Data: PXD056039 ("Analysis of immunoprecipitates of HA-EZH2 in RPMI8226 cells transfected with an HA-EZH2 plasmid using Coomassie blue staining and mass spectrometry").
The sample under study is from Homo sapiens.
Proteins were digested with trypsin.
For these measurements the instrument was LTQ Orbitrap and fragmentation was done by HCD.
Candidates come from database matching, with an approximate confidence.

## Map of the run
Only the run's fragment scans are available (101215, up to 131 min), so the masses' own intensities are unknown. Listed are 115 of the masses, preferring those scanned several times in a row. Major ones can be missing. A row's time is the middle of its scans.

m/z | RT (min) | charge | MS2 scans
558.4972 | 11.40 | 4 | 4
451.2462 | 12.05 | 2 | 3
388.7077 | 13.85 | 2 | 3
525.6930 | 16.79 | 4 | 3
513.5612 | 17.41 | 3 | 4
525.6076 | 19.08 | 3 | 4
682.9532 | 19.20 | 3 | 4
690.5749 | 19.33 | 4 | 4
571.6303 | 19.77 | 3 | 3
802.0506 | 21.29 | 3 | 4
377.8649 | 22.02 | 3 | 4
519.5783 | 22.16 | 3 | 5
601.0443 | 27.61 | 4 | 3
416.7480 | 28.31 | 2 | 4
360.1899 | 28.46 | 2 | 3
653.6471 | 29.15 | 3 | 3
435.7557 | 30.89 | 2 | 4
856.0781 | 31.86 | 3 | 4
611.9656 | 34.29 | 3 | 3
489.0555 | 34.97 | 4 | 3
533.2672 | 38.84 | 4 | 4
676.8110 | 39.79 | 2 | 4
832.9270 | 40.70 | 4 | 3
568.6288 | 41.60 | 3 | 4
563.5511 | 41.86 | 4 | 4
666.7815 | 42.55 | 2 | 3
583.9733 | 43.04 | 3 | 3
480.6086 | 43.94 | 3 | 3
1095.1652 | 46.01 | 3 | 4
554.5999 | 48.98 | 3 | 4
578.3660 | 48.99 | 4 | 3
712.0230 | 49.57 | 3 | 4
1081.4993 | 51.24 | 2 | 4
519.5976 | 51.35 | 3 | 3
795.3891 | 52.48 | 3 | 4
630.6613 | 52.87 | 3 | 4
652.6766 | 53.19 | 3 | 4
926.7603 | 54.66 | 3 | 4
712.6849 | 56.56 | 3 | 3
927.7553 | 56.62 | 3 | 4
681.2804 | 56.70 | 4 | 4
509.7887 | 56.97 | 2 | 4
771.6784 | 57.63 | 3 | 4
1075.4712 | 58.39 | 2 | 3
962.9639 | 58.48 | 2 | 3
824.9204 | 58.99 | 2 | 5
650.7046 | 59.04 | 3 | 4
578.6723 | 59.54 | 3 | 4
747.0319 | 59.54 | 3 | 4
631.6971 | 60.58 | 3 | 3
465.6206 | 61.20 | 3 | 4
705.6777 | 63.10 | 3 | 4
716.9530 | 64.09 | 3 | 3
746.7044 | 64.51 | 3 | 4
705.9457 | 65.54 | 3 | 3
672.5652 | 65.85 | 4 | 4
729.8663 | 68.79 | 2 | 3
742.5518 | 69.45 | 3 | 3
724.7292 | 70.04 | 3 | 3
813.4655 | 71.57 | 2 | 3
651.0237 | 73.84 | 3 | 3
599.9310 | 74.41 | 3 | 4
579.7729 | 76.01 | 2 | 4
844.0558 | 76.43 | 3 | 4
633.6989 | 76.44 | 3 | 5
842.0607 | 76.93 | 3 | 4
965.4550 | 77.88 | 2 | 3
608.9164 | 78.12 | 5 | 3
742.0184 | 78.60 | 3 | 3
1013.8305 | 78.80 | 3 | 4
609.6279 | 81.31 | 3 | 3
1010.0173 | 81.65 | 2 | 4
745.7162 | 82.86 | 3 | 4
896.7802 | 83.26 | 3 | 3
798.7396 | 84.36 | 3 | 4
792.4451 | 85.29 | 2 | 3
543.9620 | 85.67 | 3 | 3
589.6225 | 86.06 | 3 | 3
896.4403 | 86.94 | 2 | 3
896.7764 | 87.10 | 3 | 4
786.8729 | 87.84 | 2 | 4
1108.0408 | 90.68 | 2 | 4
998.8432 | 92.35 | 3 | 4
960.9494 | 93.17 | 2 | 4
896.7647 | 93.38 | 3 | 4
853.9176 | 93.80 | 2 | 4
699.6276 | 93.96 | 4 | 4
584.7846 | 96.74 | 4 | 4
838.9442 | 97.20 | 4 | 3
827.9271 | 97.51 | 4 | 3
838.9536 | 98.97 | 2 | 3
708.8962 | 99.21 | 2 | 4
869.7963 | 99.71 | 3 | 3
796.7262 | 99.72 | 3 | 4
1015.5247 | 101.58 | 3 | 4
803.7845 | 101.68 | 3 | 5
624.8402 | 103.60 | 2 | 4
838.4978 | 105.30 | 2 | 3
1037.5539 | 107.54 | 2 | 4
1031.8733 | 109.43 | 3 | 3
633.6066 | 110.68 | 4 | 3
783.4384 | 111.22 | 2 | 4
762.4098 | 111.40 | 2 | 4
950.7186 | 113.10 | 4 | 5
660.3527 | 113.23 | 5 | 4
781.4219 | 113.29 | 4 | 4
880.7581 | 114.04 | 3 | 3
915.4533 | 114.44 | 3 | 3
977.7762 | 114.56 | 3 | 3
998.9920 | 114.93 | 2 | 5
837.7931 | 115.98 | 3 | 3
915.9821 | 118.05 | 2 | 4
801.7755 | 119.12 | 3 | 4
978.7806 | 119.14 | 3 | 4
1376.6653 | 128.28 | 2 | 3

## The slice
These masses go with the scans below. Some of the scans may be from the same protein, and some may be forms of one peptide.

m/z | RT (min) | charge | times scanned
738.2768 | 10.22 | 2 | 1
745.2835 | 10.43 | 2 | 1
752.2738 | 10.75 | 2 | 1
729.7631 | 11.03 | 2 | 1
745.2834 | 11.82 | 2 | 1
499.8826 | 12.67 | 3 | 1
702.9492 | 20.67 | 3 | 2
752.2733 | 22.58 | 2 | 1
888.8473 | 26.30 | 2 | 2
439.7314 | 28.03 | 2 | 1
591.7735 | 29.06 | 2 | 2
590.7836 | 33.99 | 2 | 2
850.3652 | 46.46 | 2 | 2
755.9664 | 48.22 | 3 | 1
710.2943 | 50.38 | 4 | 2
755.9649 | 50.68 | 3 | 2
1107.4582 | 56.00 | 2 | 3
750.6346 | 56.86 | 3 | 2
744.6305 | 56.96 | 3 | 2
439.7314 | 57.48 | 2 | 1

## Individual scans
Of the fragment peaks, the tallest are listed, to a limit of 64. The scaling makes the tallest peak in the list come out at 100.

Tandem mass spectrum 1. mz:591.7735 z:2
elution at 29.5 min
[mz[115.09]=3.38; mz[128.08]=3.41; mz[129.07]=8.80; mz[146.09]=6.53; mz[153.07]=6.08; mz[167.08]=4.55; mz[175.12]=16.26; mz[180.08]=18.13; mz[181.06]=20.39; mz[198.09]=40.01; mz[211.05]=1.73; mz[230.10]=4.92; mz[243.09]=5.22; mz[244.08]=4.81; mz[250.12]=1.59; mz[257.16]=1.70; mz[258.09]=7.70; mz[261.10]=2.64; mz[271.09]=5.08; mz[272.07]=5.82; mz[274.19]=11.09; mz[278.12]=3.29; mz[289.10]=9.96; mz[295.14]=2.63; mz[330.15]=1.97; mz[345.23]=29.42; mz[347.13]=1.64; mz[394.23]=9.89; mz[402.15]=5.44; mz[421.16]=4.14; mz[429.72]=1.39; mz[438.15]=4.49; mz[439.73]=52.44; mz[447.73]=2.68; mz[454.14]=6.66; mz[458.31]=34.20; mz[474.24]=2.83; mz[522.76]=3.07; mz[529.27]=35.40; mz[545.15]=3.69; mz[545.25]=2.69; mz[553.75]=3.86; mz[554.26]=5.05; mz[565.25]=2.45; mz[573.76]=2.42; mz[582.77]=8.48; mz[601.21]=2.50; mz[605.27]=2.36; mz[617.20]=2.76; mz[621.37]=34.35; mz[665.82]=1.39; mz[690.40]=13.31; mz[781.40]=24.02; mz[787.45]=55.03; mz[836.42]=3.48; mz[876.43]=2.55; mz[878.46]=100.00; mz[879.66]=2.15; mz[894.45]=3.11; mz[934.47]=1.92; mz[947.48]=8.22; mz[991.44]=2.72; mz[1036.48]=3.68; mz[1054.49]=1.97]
Interpreted peaks:
y1 175.12
y2 274.19
y3 345.23
y4 458.31
y5 621.37
y6 781.40
y7 894.45
y7(2+) 447.73
y8 1054.49
b2 289.10
b3 402.15
y2-17 257.16
b2-18 271.09
b2-17 272.07
b4-17 545.15
a2 261.10
prec-18(2+) 582.77
Best hit: QC(+57.02)P(+15.99)C(+57.02)YLAVR
Confidence: 90%
Source protein: Histone-lysine N-methyltransferase EZH2 (EZH2, Q15910) (or a close relative)

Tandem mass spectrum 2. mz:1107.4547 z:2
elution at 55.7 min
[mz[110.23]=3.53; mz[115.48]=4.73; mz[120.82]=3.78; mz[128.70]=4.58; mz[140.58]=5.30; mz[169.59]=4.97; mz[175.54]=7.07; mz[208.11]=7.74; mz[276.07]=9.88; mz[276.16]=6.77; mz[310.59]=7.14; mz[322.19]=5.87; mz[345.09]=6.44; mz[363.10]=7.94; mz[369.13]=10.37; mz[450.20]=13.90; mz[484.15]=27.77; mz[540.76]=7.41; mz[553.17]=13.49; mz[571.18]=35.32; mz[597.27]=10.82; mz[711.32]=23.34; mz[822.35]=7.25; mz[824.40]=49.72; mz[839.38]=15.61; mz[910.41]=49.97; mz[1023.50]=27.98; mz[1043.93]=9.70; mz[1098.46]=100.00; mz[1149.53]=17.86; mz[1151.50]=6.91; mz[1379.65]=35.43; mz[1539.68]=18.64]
Interpreted peaks:
y2 276.16
y3 450.20
y4 597.27
y5 711.32
y6 839.38
y7 910.41
y8 1023.50
y11 1379.65
y12 1539.68
y6-17 822.35
b2-18 208.11
b3-17 369.13
b4-17 484.15
b5-17 571.18
prec-18(2+) 1098.46
int(C(+57.02)D) 276.07
int(C(+57.02)DS) 363.10
Best hit: QPC(+57.02)DSSC(+57.02)PC(+57.02)VIAQNFC(+71.04)EK
Confidence: 90%
Source protein: Histone-lysine N-methyltransferase EZH2 (EZH2, Q15910)

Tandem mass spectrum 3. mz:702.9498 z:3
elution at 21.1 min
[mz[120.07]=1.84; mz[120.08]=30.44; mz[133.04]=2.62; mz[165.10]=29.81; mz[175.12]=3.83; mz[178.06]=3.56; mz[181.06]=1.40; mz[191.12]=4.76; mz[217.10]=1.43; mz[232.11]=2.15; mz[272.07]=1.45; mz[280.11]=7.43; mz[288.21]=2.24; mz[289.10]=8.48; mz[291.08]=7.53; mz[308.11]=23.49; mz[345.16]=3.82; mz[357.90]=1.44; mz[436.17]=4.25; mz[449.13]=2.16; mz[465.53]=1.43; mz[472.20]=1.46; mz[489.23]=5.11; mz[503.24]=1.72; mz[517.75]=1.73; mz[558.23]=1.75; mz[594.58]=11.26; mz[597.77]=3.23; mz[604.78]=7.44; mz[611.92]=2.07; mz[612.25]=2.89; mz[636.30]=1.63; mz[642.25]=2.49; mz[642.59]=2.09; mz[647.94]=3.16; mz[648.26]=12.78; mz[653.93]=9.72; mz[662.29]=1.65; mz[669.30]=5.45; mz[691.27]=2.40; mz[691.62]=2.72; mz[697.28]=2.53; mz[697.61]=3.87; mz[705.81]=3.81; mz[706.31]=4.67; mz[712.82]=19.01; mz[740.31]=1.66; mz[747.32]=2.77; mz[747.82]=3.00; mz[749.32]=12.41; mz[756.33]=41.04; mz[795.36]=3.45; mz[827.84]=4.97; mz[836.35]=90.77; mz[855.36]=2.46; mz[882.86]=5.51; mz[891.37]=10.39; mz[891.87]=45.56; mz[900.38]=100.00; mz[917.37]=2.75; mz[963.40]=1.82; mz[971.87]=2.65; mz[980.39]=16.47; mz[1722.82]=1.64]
Interpreted peaks:
y1 175.12
y4 489.23
y5 636.30
y8(2+) 517.75
y9(2+) 604.78
y10(2+) 669.30
y11(2+) 712.82
y12(2+) 756.33
y13(2+) 836.35
y14(2+) 900.38
y15(2+) 980.39
y15(3+) 653.93
b2 308.11
b3 436.17
y4-17 472.20
y12-18(2+) 747.32
y12-17(2+) 747.82
y13-17(2+) 827.84
y14-18(2+) 891.37
y14-17(2+) 891.87
y15-17(2+) 971.87
a2 280.11
prec-17(3+) 697.28
int(C(+57.02)Q) 289.10
int(C(+57.02)QC(+57.02)) 449.13
immonium F 120.08
immonium C(cam) 133.04
prec-17(3+) isotope 697.61
Best hit: FC(+57.02)QC(+57.02)SSEC(+71.04)QNRFPGC(+57.02)R
Confidence: 90%
Source protein: Histone-lysine N-methyltransferase EZH2 (EZH2, Q15910)

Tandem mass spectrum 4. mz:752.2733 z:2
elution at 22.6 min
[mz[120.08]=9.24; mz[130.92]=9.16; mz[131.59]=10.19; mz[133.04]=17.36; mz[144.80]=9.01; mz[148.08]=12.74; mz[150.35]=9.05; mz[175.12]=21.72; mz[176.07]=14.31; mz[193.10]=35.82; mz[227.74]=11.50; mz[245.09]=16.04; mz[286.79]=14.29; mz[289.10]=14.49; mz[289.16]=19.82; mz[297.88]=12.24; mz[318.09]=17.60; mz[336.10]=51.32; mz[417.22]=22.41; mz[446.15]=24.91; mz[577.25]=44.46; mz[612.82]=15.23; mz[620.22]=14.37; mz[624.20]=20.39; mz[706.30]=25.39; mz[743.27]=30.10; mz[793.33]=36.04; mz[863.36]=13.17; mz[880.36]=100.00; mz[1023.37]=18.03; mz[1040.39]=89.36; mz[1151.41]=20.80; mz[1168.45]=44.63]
Interpreted peaks:
y1 175.12
y2 289.16
y3 417.22
y4 577.25
y5 706.30
y6 793.33
y7 880.36
y8 1040.39
y9 1168.45
b1 176.07
b2 336.10
b4 624.20
y8-17 1023.37
y9-17 1151.41
b2-18 318.09
b3-18 446.15
a1 148.08
prec-18(2+) 743.27
int(C(+57.02)Q) 289.10
immonium F 120.08
immonium C(cam) 133.04
Best hit: (+27.99)-FC(+57.02)QC(+57.02)SSEC(+57.02)QNR
Confidence: 90%
Source protein: Histone-lysine N-methyltransferase EZH2 (EZH2, Q15910)

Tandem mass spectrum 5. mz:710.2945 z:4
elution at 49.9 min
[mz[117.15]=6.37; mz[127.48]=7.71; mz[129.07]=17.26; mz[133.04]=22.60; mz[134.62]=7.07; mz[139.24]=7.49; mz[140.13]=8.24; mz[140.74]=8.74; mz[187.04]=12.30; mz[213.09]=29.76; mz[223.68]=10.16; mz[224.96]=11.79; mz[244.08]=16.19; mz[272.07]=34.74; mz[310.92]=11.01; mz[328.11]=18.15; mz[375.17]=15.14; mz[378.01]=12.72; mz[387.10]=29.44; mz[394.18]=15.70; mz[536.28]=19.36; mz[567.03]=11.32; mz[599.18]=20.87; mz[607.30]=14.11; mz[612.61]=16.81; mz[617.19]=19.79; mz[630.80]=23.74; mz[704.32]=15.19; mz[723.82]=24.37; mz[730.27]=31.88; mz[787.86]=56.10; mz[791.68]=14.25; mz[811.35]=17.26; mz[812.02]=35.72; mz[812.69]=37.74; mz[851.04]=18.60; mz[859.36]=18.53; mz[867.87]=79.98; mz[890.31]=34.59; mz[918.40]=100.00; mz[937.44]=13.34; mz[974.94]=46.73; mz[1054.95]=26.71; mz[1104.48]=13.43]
Interpreted peaks:
y3 394.18
y5 607.30
y8 937.44
y9(3+) 375.17
y10(2+) 630.80
y12(2+) 723.82
y14(2+) 787.86
y15(2+) 867.87
y16(2+) 918.40
y16(3+) 612.61
y17(2+) 974.94
y18(2+) 1054.95
y21(3+) 812.02
b5 617.19
b6 730.27
b7 890.31
y15-17(2+) 859.36
b2-18 272.07
b3-18 387.10
b5-18 599.18
int(GA) 129.07
int(DP) 213.09
int(DPD) 328.11
immonium C(cam) 133.04
Best hit: EC(+57.02)DPDLC(+57.02)LTC(+57.02)GAADHWDSKNVSC(+57.02)K
Confidence: 99%
Source protein: Histone-lysine N-methyltransferase EZH2 (EZH2, Q15910)

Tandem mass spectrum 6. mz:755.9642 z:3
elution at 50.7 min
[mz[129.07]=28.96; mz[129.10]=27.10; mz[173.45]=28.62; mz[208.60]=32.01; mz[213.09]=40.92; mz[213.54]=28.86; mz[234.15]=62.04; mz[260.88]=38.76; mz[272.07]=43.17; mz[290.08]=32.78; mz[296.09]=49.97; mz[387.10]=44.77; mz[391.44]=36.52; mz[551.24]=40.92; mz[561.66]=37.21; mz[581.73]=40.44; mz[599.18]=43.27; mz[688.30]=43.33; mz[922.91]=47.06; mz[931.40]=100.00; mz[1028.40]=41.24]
Interpreted peaks:
y2 234.15
y4 551.24
y5 688.30
y10(2+) 581.73
y16(2+) 931.40
b2 290.08
y1-18 129.10
b2-18 272.07
b3-18 387.10
b5-18 599.18
int(GA) 129.07
int(DP) 213.09
Best hit: EC(+57.02)DPDLC(+57.02)LTC(+57.02)GAADHW(+15.99)DSK
Confidence: 35%
Source protein: Histone-lysine N-methyltransferase EZH2 (EZH2, Q15910), if the peptide is right

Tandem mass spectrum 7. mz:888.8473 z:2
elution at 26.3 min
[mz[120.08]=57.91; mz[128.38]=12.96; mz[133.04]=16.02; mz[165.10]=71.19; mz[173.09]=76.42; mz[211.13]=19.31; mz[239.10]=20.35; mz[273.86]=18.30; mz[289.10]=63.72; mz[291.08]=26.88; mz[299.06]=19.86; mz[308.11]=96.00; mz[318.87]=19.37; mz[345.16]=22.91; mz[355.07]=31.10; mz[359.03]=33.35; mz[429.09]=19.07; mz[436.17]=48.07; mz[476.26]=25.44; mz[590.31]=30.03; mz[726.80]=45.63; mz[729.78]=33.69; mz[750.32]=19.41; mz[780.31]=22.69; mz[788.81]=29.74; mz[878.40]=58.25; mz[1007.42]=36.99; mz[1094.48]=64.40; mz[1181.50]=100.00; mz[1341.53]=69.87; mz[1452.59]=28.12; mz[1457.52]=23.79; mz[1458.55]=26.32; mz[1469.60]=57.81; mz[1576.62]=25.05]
Interpreted peaks:
y2 173.09
y4 476.26
y5 590.31
y7 878.40
y8 1007.42
y9 1094.48
y10 1181.50
y11 1341.53
y12 1469.60
b2 308.11
b3 436.17
y12-17 1452.59
y12-17(2+) 726.80
int(C(+57.02)Q) 289.10
immonium F 120.08
immonium C(cam) 133.04
Best hit: FC(+57.02)QC(+57.02)SSEC(+57.02)QNRFPG
Confidence: 99%
Source protein: Histone-lysine N-methyltransferase EZH2 (EZH2, Q15910)

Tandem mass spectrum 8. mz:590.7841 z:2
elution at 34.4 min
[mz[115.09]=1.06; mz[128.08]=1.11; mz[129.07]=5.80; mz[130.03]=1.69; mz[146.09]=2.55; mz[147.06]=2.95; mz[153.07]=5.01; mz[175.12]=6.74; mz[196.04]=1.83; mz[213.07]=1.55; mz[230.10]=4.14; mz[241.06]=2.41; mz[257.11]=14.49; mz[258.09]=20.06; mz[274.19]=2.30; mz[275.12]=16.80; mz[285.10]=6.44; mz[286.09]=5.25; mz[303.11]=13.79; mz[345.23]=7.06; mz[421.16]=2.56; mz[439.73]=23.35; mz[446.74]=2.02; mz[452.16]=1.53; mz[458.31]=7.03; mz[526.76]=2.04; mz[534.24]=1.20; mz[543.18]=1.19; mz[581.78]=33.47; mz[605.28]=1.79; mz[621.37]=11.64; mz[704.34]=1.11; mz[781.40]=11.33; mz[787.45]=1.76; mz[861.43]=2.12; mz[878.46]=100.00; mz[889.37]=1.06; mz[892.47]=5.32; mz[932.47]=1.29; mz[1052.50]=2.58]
Against scan 1, this peptide measures about 1.98 Da lighter. The peaks in common include that scan's y1, y2, y3, y4, y5 and y6. Shifted by that mass: that scan's y8 to 1052.50.
Interpreted peaks:
y1 175.12
y2 274.19
y3 345.23
y4 458.31
y5 621.37
y6 781.40
y7 878.46
y7(2+) 439.73
y8 1052.50
y8(2+) 526.76
b2 303.11
y7-17 861.43
b2-18 285.10
b2-17 286.09
b4-17 543.18
b7-18 889.37
a2 275.12
prec-18(2+) 581.78
int(PC(+57.02)-28) 230.10
int(PC(+57.02)) 258.09
int(PC(+57.02)Y) 421.16
int(PC(+57.02)YL) 534.24
int(PC(+57.02)YLA) 605.28
int(PC(+57.02)YLAV) 704.34
Best hit: QC(+71.04)PC(+57.02)YLAVR
Confidence: 90%
Source protein: Histone-lysine N-methyltransferase EZH2 (EZH2, Q15910) (or a close relative)

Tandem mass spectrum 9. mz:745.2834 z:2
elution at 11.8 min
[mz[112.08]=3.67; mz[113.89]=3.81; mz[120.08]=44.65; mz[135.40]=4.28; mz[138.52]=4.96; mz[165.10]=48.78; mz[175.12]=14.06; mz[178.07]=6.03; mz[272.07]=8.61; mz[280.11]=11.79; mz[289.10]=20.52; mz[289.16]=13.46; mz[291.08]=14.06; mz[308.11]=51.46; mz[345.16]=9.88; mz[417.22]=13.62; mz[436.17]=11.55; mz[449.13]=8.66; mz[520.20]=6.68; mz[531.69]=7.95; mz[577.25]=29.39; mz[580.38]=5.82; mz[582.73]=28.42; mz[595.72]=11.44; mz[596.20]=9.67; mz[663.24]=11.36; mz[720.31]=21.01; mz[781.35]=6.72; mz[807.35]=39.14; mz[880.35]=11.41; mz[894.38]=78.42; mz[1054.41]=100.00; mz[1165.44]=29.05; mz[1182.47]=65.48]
Against scan 4, the neutral mass is about 13.98 Da lighter. Shared peaks include that scan's y1, y2, y3 and y4.
Interpreted peaks:
y1 175.12
y2 289.16
y3 417.22
y4 577.25
y5 720.31
y6 807.35
y7 894.38
y8 1054.41
y9 1182.47
b2 308.11
b3 436.17
b4 596.20
y9-17 1165.44
y9-18(2+) 582.73
y10-17(2+) 663.24
a2 280.11
int(C(+57.02)Q) 289.10
int(C(+57.02)QC(+57.02)) 449.13
immonium F 120.08
Best hit: FC(+57.02)QC(+57.02)SSE(+14.02)C(+57.02)QNR
Confidence: 90%
Source protein: Histone-lysine N-methyltransferase EZH2 (EZH2, Q15910)

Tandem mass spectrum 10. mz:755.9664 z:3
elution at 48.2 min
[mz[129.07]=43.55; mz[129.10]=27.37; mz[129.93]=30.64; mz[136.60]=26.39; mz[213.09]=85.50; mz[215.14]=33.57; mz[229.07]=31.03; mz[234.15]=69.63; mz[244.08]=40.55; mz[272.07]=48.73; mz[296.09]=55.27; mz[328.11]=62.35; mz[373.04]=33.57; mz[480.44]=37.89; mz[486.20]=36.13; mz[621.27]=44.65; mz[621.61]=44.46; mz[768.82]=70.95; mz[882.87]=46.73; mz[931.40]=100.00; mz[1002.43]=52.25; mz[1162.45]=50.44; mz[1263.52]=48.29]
Interpreted peaks:
y2 234.15
y9 1002.43
y10 1162.45
y11 1263.52
y13(2+) 768.82
y15(2+) 882.87
y16(2+) 931.40
y16(3+) 621.27
y1-18 129.10
b2-18 272.07
int(GA) 129.07
int(DP) 213.09
int(LT) 215.14
int(DPD) 328.11
int(PDLC(+57.02)) 486.20
Best hit: EC(+57.02)DPDLC(+57.02)LTC(+57.02)GAADHW(+15.99)DSK
Confidence: 35%
Other contenders: EC(+57.02)DPDLC(+57.02)LTC(+57.02)GAADH(+15.99)WDSK, probability 5%
The site of the modification is ambiguous.
Source protein: Histone-lysine N-methyltransferase EZH2 (EZH2, Q15910), if the peptide is right

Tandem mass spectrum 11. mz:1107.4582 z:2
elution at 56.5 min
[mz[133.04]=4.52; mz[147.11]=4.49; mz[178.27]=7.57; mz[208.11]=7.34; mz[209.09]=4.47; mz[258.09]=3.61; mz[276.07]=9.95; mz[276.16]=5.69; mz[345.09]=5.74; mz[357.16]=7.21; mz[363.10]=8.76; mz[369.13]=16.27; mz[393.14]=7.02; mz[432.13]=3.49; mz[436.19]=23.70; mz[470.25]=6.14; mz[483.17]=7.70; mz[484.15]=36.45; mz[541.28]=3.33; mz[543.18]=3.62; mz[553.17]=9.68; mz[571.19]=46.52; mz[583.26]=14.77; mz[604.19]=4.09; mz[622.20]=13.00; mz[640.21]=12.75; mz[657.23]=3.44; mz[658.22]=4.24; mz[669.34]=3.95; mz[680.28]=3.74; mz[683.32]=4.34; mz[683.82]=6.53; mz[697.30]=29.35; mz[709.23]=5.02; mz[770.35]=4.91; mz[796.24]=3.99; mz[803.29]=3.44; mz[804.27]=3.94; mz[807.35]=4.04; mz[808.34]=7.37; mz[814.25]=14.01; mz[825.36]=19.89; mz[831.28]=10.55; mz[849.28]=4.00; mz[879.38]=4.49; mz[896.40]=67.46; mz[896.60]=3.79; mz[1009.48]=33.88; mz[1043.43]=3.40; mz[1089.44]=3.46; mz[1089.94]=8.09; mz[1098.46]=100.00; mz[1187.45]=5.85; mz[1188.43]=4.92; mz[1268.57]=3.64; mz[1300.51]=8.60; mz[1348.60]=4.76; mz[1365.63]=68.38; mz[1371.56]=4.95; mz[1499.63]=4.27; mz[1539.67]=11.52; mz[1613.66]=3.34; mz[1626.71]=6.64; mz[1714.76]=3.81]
Interpreted peaks:
y1 147.11
y2 276.16
y3 436.19
y4 583.26
y5 697.30
y6 825.36
y7 896.40
y8 1009.48
y10 1268.57
y11 1365.63
y11(2+) 683.32
y12 1539.67
y12(2+) 770.35
y13 1626.71
y17(2+) 1043.43
b7 849.28
y5-17 680.28
y6-18 807.35
y6-17 808.34
y7-17 879.38
y11-17 1348.60
b2-18 208.11
b2-17 209.09
b3-17 369.13
b4-18 483.17
b4-17 484.15
b5-17 571.19
b6-18 657.23
b6-17 658.22
b7-18 831.28
b10-18 1187.45
b11-18 1300.51
b12-18 1371.56
b13-18 1499.63
b14-18 1613.66
prec-18(2+) 1098.46
int(PC(+57.02)) 258.09
int(C(+57.02)D) 276.07
int(C(+57.02)DS-18) 345.09
int(PC(+57.02)V) 357.16
int(C(+57.02)DS) 363.10
int(PC(+57.02)VI) 470.25
int(PC(+57.02)VIA) 541.28
int(PC(+57.02)VIAQ) 669.34
immonium C(cam) 133.04
y11(2+) isotope 683.82
Best hit: QPC(+57.02)DSSC(+71.04)PC(+57.02)VIAQNFC(+57.02)EK
Confidence: 90%
Source protein: Histone-lysine N-methyltransferase EZH2 (EZH2, Q15910)

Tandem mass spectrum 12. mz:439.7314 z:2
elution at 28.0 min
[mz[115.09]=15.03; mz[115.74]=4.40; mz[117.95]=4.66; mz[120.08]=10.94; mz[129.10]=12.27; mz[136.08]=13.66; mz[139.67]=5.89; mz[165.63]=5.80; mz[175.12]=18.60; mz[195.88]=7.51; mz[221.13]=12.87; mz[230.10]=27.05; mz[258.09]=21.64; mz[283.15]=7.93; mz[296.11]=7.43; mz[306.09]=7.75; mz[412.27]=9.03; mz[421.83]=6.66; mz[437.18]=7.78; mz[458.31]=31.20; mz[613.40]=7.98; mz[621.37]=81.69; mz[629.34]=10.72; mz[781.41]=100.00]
Relative to scan 8, this peptide measures about 302.11 Da lighter. Shared peaks include that scan's y1, y4, y5 and y6.
Interpreted peaks:
y1 175.12
y4 458.31
y5 621.37
y6 781.41
b2 258.09
a2 230.10
int(C(+57.02)YL) 437.18
immonium Y 136.08
Best hit: PC(+57.02)YLAVR
Confidence: 98%
Source protein: Histone-lysine N-methyltransferase EZH2 (EZH2, Q15910) (or a close relative)

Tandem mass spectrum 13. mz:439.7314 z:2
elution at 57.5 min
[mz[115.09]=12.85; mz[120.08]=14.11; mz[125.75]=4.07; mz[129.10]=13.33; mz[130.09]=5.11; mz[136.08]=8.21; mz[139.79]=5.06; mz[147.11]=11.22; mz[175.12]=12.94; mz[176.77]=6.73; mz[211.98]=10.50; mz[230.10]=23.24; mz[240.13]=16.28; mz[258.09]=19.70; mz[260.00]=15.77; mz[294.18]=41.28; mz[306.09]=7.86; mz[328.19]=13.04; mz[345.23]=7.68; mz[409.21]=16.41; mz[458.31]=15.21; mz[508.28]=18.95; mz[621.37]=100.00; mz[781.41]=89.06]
Same precursor as scan 12, but 29 min later. Shared peaks include that scan's b2, y1, y4, y5 and y6.
Interpreted peaks:
y1 175.12
y3 345.23
y4 458.31
y5 621.37
y6 781.41
b2 258.09
a2 230.10
immonium Y 136.08
Best hit: PC(+57.02)YLAVR
Confidence: 99%
Source protein: Histone-lysine N-methyltransferase EZH2 (EZH2, Q15910) (or a close relative)

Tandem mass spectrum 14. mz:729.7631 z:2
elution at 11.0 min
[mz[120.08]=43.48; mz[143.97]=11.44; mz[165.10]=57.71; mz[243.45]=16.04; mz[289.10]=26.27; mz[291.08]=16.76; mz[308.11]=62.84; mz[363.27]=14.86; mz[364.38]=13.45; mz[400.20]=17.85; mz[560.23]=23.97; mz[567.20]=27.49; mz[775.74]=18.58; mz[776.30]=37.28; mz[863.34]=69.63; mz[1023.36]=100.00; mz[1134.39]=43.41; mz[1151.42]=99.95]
Interpreted peaks:
y3 400.20
y4 560.23
y6 776.30
y7 863.34
y8 1023.36
y9 1151.42
b2 308.11
y9-17 1134.39
y9-18(2+) 567.20
int(C(+57.02)Q) 289.10
immonium F 120.08
Best hit: FC(+57.02)QC(+57.02)SSEC(+57.02)QN(-17.03)R
Confidence: 45%
Other contenders: FC(+57.02)QC(+57.02)SSEC(+57.02)Q(-17.03)NR, probability 25%
The site of the modification is ambiguous.
Source protein: Histone-lysine N-methyltransferase EZH2 (EZH2, Q15910), if the peptide is right

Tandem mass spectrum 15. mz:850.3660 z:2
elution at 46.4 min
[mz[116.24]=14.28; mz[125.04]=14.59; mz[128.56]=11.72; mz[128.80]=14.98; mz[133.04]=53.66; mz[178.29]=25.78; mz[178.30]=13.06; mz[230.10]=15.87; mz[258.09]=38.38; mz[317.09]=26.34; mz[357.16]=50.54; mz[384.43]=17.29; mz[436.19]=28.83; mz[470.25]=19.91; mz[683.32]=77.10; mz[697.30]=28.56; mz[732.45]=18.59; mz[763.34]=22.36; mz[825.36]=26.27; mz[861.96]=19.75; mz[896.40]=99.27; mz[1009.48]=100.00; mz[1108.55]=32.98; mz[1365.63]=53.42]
Compared with scan 11, the neutral mass is about 514.18 Da lighter. The peaks in common include scan 11's y3, y5, y6, y7, y8, y11 and y11(2+).
Interpreted peaks:
y3 436.19
y5 697.30
y6 825.36
y7 896.40
y8 1009.48
y9 1108.55
y11 1365.63
y11(2+) 683.32
y12(2+) 763.34
b3-18 317.09
int(C(+57.02)P-28) 230.10
int(C(+57.02)P) 258.09
int(PC(+57.02)V) 357.16
int(PC(+57.02)VI) 470.25
immonium C(cam) 133.04
Best hit: SSC(+57.02)PC(+57.02)VIAQNFC(+57.02)EK
Confidence: 99%
Source protein: Histone-lysine N-methyltransferase EZH2 (EZH2, Q15910)

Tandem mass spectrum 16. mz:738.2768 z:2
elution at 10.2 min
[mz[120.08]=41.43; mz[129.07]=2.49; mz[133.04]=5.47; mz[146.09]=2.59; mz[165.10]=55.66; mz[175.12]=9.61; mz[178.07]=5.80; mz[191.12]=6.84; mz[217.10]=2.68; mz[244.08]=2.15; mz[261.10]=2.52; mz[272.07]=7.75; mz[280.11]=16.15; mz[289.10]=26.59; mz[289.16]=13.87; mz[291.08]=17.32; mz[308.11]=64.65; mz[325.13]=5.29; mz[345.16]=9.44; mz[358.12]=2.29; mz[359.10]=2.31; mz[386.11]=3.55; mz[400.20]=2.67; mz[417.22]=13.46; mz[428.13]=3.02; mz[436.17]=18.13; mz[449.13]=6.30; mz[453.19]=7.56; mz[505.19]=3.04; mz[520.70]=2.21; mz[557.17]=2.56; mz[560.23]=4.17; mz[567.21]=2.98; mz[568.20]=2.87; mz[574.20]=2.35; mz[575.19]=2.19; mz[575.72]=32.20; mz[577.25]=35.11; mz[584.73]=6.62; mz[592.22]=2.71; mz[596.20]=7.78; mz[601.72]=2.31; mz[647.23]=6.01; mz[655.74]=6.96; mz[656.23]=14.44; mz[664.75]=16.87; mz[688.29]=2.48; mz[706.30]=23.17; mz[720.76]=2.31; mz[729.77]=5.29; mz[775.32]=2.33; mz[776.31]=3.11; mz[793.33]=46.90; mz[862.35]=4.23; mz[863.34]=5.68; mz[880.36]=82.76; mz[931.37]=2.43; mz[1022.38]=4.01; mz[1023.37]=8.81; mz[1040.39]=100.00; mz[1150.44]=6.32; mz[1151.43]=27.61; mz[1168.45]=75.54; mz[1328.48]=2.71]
Against scan 9, this peptide measures about 14.01 Da lighter. Shared peaks include that scan's b2, b3, b4, y1, y2, y3 and y4. Moved by the same mass: scan 9's y5 to 706.30, y6 to 793.33, y7 to 880.36, y8 to 1040.39, y9 to 1168.45.
Interpreted peaks:
y1 175.12
y2 289.16
y3 417.22
y4 577.25
y5 706.30
y6 793.33
y7 880.36
y8 1040.39
y8(2+) 520.70
y9 1168.45
y9(2+) 584.73
y10 1328.48
y10(2+) 664.75
b2 308.11
b3 436.17
b4 596.20
y3-17 400.20
y4-17 560.23
y5-18 688.29
y6-18 775.32
y6-17 776.31
y7-18 862.35
y7-17 863.34
y8-18 1022.38
y8-17 1023.37
y9-18 1150.44
y9-17 1151.43
y9-18(2+) 575.72
y10-18(2+) 655.74
y10-17(2+) 656.23
a2 280.11
a4 568.20
prec-17(2+) 729.77
int(C(+57.02)Q-28) 261.10
int(C(+57.02)Q) 289.10
int(C(+57.02)QC(+57.02)) 449.13
immonium F 120.08
immonium C(cam) 133.04
Best hit: FC(+57.02)QC(+57.02)SSEC(+57.02)QNR
Confidence: 99%
Source protein: Histone-lysine N-methyltransferase EZH2 (EZH2, Q15910)

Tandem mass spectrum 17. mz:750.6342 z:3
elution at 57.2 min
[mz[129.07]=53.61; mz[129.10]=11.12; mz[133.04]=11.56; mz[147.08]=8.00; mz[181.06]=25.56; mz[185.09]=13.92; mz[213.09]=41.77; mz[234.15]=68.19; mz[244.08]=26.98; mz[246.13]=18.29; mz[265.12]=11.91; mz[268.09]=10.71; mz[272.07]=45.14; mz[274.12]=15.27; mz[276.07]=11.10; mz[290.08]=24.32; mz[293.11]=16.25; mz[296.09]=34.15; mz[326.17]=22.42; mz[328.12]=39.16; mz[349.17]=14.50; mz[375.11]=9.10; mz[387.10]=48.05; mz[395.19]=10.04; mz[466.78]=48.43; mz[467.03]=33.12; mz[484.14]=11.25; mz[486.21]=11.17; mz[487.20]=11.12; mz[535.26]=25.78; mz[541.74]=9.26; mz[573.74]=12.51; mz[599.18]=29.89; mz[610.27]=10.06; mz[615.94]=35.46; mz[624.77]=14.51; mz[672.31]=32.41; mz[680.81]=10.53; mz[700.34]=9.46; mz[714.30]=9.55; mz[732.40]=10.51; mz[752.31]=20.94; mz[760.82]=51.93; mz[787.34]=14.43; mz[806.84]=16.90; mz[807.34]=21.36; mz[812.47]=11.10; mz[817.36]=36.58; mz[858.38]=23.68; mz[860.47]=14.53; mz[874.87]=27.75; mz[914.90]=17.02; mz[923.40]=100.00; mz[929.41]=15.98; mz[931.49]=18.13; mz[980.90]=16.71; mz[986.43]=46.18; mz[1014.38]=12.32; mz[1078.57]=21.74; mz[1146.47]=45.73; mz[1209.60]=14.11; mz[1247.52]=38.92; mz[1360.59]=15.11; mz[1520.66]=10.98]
Against scan 5, the neutral mass is about 588.27 Da lighter. Moved by the same mass, divided by the ion's charge: that scan's y8 to 349.17 (y3 here), y15(2+) to 573.74 (y10(2+) here), y17(2+) to 680.81 (y12(2+) here), y18(2+) to 760.82 (y13(2+) here), y21(3+) to 615.94 (y16(3+) here).
Interpreted peaks:
y2 234.15
y3 349.17
y4 535.26
y5 672.31
y6 787.34
y7 858.38
y8 929.41
y9 986.43
y10 1146.47
y10(2+) 573.74
y11 1247.52
y12 1360.59
y12(2+) 680.81
y13(2+) 760.82
y14(2+) 817.36
y15(2+) 874.87
y16(2+) 923.40
y16(3+) 615.94
b2 290.08
y1-18 129.10
y13-17(2+) 752.31
b2-18 272.07
b3-18 387.10
b5-18 599.18
int(GA) 129.07
int(DP-28) 185.09
int(DP) 213.09
int(LC(+57.02)-28) 246.13
int(LC(+57.02)) 274.12
int(C(+57.02)D) 276.07
int(PDL) 326.17
int(DPD) 328.12
int(PDLC(+57.02)) 486.21
immonium C(cam) 133.04
Best hit: EC(+57.02)DPDLC(+57.02)LTC(+57.02)GAADHWDSK
Confidence: 99%
Source protein: Histone-lysine N-methyltransferase EZH2 (EZH2, Q15910)

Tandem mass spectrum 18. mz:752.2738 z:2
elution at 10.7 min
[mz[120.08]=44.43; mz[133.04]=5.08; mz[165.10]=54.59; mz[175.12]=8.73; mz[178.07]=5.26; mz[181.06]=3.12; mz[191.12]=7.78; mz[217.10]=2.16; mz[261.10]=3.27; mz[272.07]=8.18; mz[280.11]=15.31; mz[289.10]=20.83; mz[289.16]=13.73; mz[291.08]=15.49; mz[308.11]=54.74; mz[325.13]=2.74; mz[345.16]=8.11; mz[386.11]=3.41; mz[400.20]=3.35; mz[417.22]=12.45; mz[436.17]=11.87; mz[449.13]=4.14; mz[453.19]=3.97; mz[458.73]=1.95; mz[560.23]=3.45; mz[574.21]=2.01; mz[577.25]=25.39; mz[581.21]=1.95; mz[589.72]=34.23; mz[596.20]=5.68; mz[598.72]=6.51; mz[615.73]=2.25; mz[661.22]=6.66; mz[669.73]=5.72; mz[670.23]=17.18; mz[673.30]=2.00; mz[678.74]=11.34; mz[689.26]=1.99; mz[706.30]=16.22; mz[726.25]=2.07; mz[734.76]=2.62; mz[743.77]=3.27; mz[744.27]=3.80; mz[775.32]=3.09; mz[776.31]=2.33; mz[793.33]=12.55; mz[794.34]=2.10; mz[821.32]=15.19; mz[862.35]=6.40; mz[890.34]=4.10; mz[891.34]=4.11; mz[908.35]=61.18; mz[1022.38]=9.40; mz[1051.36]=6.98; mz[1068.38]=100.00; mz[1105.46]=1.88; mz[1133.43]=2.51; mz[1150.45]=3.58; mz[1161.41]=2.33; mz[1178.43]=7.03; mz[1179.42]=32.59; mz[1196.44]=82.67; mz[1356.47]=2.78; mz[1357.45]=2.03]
The same precursor as scan 4, but 12 min earlier. A modification may sit on another residue here, which would move the fragments between the two sites. Recurring here: scan 4's y1, y2, y3, y4, y5 and y6.
Interpreted peaks:
y1 175.12
y2 289.16
y3 417.22
y4 577.25
y5 706.30
y6 793.33
y7 908.35
y8 1068.38
y9 1196.44
y9(2+) 598.72
y10 1356.47
y10(2+) 678.74
b2 308.11
b3 436.17
b4 596.20
y3-17 400.20
y4-17 560.23
y6-18 775.32
y6-17 776.31
y7-18 890.34
y7-17 891.34
y8-17 1051.36
y9-18 1178.43
y9-17 1179.42
y9-18(2+) 589.72
y10-18(2+) 669.73
y10-17(2+) 670.23
a2 280.11
prec-17(2+) 743.77
int(C(+57.02)Q-28) 261.10
int(C(+57.02)Q) 289.10
int(C(+57.02)QC(+57.02)) 449.13
immonium F 120.08
immonium C(cam) 133.04
prec-17(2+) isotope 744.27
Best hit: FC(+57.02)QC(+57.02)S(+27.99)SEC(+57.02)QNR
Confidence: 80%
Other contenders: FC(+57.02)QC(+57.02)SS(+27.99)EC(+57.02)QNR, probability 5%
The site of the modification is ambiguous.
Source protein: Histone-lysine N-methyltransferase EZH2 (EZH2, Q15910)

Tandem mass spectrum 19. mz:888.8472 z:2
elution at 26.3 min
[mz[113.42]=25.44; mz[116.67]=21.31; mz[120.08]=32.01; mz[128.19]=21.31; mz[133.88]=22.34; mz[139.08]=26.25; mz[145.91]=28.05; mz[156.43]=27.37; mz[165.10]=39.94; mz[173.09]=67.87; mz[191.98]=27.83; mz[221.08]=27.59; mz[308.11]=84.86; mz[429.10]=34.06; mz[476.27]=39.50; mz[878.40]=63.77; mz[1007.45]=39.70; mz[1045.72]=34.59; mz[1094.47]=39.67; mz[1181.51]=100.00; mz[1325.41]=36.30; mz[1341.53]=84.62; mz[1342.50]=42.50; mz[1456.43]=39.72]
Same precursor as scan 7 and at about the same time. The peaks in common include that scan's b2, y2, y4, y7, y9, y10 and y11.
Interpreted peaks:
y2 173.09
y4 476.27
y7 878.40
y8 1007.45
y9 1094.47
y10 1181.51
y11 1341.53
b2 308.11
immonium F 120.08
Best hit: FC(+57.02)QC(+57.02)SSEC(+57.02)QNRFPG
Confidence: 99%
Source protein: Histone-lysine N-methyltransferase EZH2 (EZH2, Q15910)

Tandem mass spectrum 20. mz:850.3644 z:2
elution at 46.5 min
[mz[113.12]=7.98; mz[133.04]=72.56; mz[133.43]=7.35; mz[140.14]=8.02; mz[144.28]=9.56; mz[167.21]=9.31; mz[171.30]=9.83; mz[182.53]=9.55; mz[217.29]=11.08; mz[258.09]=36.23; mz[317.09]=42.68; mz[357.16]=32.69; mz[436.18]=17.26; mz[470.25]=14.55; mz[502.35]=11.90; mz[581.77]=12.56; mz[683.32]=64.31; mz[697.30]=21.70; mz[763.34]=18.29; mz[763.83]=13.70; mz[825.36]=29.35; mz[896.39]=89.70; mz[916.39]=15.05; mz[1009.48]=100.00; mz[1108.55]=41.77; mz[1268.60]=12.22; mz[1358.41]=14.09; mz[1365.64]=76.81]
Same precursor as scan 15 and at about the same time. Shared peaks include scan 15's y5, y6, y7, y8, y9, y11, y11(2+) and y12(2+).
Interpreted peaks:
y3 436.18
y5 697.30
y6 825.36
y7 896.39
y8 1009.48
y9 1108.55
y10 1268.60
y11 1365.64
y11(2+) 683.32
y12(2+) 763.34
b3-18 317.09
int(C(+57.02)P) 258.09
int(PC(+57.02)V) 357.16
int(PC(+57.02)VI) 470.25
immonium C(cam) 133.04
Best hit: SSC(+57.02)PC(+57.02)VIAQNFC(+57.02)EK
Confidence: 99%
Source protein: Histone-lysine N-methyltransferase EZH2 (EZH2, Q15910)

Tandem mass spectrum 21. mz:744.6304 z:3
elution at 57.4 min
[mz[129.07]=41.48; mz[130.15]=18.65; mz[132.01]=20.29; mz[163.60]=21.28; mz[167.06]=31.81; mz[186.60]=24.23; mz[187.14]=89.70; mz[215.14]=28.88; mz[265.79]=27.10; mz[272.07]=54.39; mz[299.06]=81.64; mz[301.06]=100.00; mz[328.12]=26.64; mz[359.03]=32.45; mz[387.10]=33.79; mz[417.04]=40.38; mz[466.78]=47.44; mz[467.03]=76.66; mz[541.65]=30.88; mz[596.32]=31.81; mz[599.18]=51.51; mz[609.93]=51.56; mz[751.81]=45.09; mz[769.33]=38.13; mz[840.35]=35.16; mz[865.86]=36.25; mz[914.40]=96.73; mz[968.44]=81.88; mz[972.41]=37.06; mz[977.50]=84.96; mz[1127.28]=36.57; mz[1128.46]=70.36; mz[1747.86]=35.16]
Interpreted peaks:
y6 769.33
y9 968.44
y10 1128.46
y13(2+) 751.81
y16(2+) 914.40
y16(3+) 609.93
b2-18 272.07
b3-18 387.10
b5-18 599.18
int(DPD) 328.12
Best hit: EC(+57.02)DPDLC(+57.02)LTC(+57.02)GAAD(-18.01)HWDSK
Confidence: 15%
Other contenders: EC(+57.02)DPDLC(+57.02)LTC(+57.02)GAADHWD(-18.01)SK, probability 15%; EC(+57.02)DPDLC(+57.02)LTC(+57.02)GAADHWDS(-18.01)K, probability 10%
The site of the modification is ambiguous.
Source protein: Histone-lysine N-methyltransferase EZH2 (EZH2, Q15910), if the peptide is right

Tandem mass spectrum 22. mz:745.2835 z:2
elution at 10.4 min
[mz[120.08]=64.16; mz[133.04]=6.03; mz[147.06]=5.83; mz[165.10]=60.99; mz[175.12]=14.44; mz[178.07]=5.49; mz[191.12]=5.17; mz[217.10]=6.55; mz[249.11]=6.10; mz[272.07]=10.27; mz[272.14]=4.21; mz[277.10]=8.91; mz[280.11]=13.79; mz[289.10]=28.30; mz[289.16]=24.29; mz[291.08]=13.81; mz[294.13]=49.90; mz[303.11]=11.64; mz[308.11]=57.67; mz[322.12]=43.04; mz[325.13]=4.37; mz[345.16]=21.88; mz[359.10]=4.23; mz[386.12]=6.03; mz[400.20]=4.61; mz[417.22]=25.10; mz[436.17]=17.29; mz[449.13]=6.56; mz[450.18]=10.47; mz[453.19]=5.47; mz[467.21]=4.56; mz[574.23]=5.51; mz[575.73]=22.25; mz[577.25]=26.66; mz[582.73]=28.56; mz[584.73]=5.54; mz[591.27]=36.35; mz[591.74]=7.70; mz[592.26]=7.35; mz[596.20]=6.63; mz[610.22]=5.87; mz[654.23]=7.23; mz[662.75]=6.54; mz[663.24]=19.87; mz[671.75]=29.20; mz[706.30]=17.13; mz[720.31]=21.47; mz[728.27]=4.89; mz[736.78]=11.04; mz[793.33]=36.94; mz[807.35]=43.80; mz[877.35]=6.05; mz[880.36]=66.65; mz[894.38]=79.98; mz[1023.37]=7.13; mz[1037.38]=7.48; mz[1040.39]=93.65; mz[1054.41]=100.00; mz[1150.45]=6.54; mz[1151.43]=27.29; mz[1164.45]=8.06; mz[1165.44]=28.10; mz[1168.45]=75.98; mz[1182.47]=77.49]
Same precursor as scan 9. The peaks in common include that scan's y2, y3, y4, y5, y6, y7, y8 and y9.
Interpreted peaks:
y1 175.12
y2 289.16
y3 417.22
y4 577.25
y5 720.31
y6 807.35
y7 894.38
y8 1054.41
y9 1182.47
y9(2+) 591.74
y10(2+) 671.75
b2 308.11
b3 436.17
b4 596.20
y2-17 272.14
y3-17 400.20
y7-17 877.35
y8-17 1037.38
y9-18 1164.45
y9-17 1165.44
y9-18(2+) 582.73
y10-18(2+) 662.75
y10-17(2+) 663.24
a2 280.11
prec-17(2+) 736.78
int(C(+57.02)Q) 289.10
int(C(+57.02)QC(+57.02)) 449.13
immonium F 120.08
immonium C(cam) 133.04
Best hit: FC(+57.02)QC(+57.02)SSE(+14.02)C(+57.02)QNR
Confidence: 85%
Source protein: Histone-lysine N-methyltransferase EZH2 (EZH2, Q15910)

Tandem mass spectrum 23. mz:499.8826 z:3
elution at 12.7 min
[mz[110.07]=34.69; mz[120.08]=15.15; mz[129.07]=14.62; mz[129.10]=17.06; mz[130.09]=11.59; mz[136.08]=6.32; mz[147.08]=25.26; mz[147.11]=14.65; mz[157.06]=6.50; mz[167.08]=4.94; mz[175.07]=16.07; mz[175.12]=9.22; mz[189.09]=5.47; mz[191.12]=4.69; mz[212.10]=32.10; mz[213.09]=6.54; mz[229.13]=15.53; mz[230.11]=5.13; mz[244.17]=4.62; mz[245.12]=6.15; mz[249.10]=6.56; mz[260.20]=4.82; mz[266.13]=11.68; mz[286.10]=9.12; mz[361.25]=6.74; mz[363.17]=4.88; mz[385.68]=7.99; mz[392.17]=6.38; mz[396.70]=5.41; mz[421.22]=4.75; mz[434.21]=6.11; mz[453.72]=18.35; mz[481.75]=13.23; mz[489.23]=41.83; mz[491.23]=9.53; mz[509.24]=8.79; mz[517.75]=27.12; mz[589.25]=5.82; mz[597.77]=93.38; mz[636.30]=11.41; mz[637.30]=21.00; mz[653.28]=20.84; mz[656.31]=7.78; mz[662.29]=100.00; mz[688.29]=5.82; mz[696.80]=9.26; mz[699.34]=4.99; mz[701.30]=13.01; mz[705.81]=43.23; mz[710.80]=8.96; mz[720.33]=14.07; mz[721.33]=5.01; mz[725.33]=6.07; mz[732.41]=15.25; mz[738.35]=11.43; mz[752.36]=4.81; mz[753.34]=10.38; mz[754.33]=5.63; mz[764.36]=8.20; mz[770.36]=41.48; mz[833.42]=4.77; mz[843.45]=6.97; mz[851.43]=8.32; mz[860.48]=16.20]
Relative to scan 3, the neutral mass is about 609.20 Da lighter. The peaks in common include scan 3's y1, y4, y5 and y8(2+).
Interpreted peaks:
y1 175.12
y3 392.17
y4 489.23
y4(2+) 245.12
y5 636.30
y6(2+) 396.70
y7(2+) 453.72
y8(2+) 517.75
y9(2+) 597.77
y10(2+) 662.29
y11(2+) 705.81
b2 175.07
y8-17(2+) 509.24
y9-17(2+) 589.25
y10-18(2+) 653.28
y11-18(2+) 696.80
b2-18 157.06
b3-18 286.10
a2 147.08
immonium F 120.08
Best hit: SSEC(+57.02)QNRFPGC(+57.02)R
Confidence: 99%
Source protein: Histone-lysine N-methyltransferase EZH2 (EZH2, Q15910)

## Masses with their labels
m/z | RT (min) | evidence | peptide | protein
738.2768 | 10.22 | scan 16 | FC(+57.02)QC(+57.02)SSEC(+57.02)QNR | EZH2
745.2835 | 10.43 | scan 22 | FC(+57.02)QC(+57.02)SSE(+14.02)C(+57.02)QNR | EZH2
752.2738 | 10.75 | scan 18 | FC(+57.02)QC(+57.02)S(+27.99)SEC(+57.02)QNR (site uncertain) | EZH2
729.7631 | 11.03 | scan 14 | FC(+57.02)QC(+57.02)SSEC(+57.02)QN(-17.03)R (only a guess) | EZH2, if the peptide is right
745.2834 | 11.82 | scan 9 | FC(+57.02)QC(+57.02)SSE(+14.02)C(+57.02)QNR | EZH2
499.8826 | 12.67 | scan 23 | SSEC(+57.02)QNRFPGC(+57.02)R | EZH2
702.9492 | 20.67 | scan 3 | FC(+57.02)QC(+57.02)SSEC(+71.04)QNRFPGC(+57.02)R | EZH2
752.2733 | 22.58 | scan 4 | (+27.99)-FC(+57.02)QC(+57.02)SSEC(+57.02)QNR | EZH2
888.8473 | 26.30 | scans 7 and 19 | FC(+57.02)QC(+57.02)SSEC(+57.02)QNRFPG | EZH2
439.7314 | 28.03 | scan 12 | PC(+57.02)YLAVR | EZH2 (or a close relative)
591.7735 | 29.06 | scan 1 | QC(+57.02)P(+15.99)C(+57.02)YLAVR | EZH2 (or a close relative)
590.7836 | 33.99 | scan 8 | QC(+71.04)PC(+57.02)YLAVR | EZH2 (or a close relative)
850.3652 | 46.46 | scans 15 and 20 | SSC(+57.02)PC(+57.02)VIAQNFC(+57.02)EK | EZH2
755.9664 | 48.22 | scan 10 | EC(+57.02)DPDLC(+57.02)LTC(+57.02)GAADHW(+15.99)DSK (only a guess) | EZH2, if the peptide is right
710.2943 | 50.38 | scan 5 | EC(+57.02)DPDLC(+57.02)LTC(+57.02)GAADHWDSKNVSC(+57.02)K | EZH2
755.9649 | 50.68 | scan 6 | EC(+57.02)DPDLC(+57.02)LTC(+57.02)GAADHW(+15.99)DSK (only a guess) | EZH2, if the peptide is right
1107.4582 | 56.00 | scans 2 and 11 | QPC(+57.02)DSSC(+71.04)PC(+57.02)VIAQNFC(+57.02)EK | EZH2
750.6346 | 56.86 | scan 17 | EC(+57.02)DPDLC(+57.02)LTC(+57.02)GAADHWDSK | EZH2
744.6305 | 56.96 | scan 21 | EC(+57.02)DPDLC(+57.02)LTC(+57.02)GAAD(-18.01)HWDSK (only a guess) | EZH2, if the peptide is right
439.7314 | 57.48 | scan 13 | PC(+57.02)YLAVR | EZH2 (or a close relative)

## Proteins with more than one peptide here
- Scans 1, 2, 3, 4, 5, 7, 8, 9, 11, 12, 13, 15, 16, 17, 18, 19, 20, 22 and 23: 10 peptides of Histone-lysine N-methyltransferase EZH2 (EZH2, Q15910). These scans cover residues 528-561 and 570-602 of its 746 residues. 2 of the peptides could also come from a close relative. Scans 6, 10, 14 and 21 may belong here too.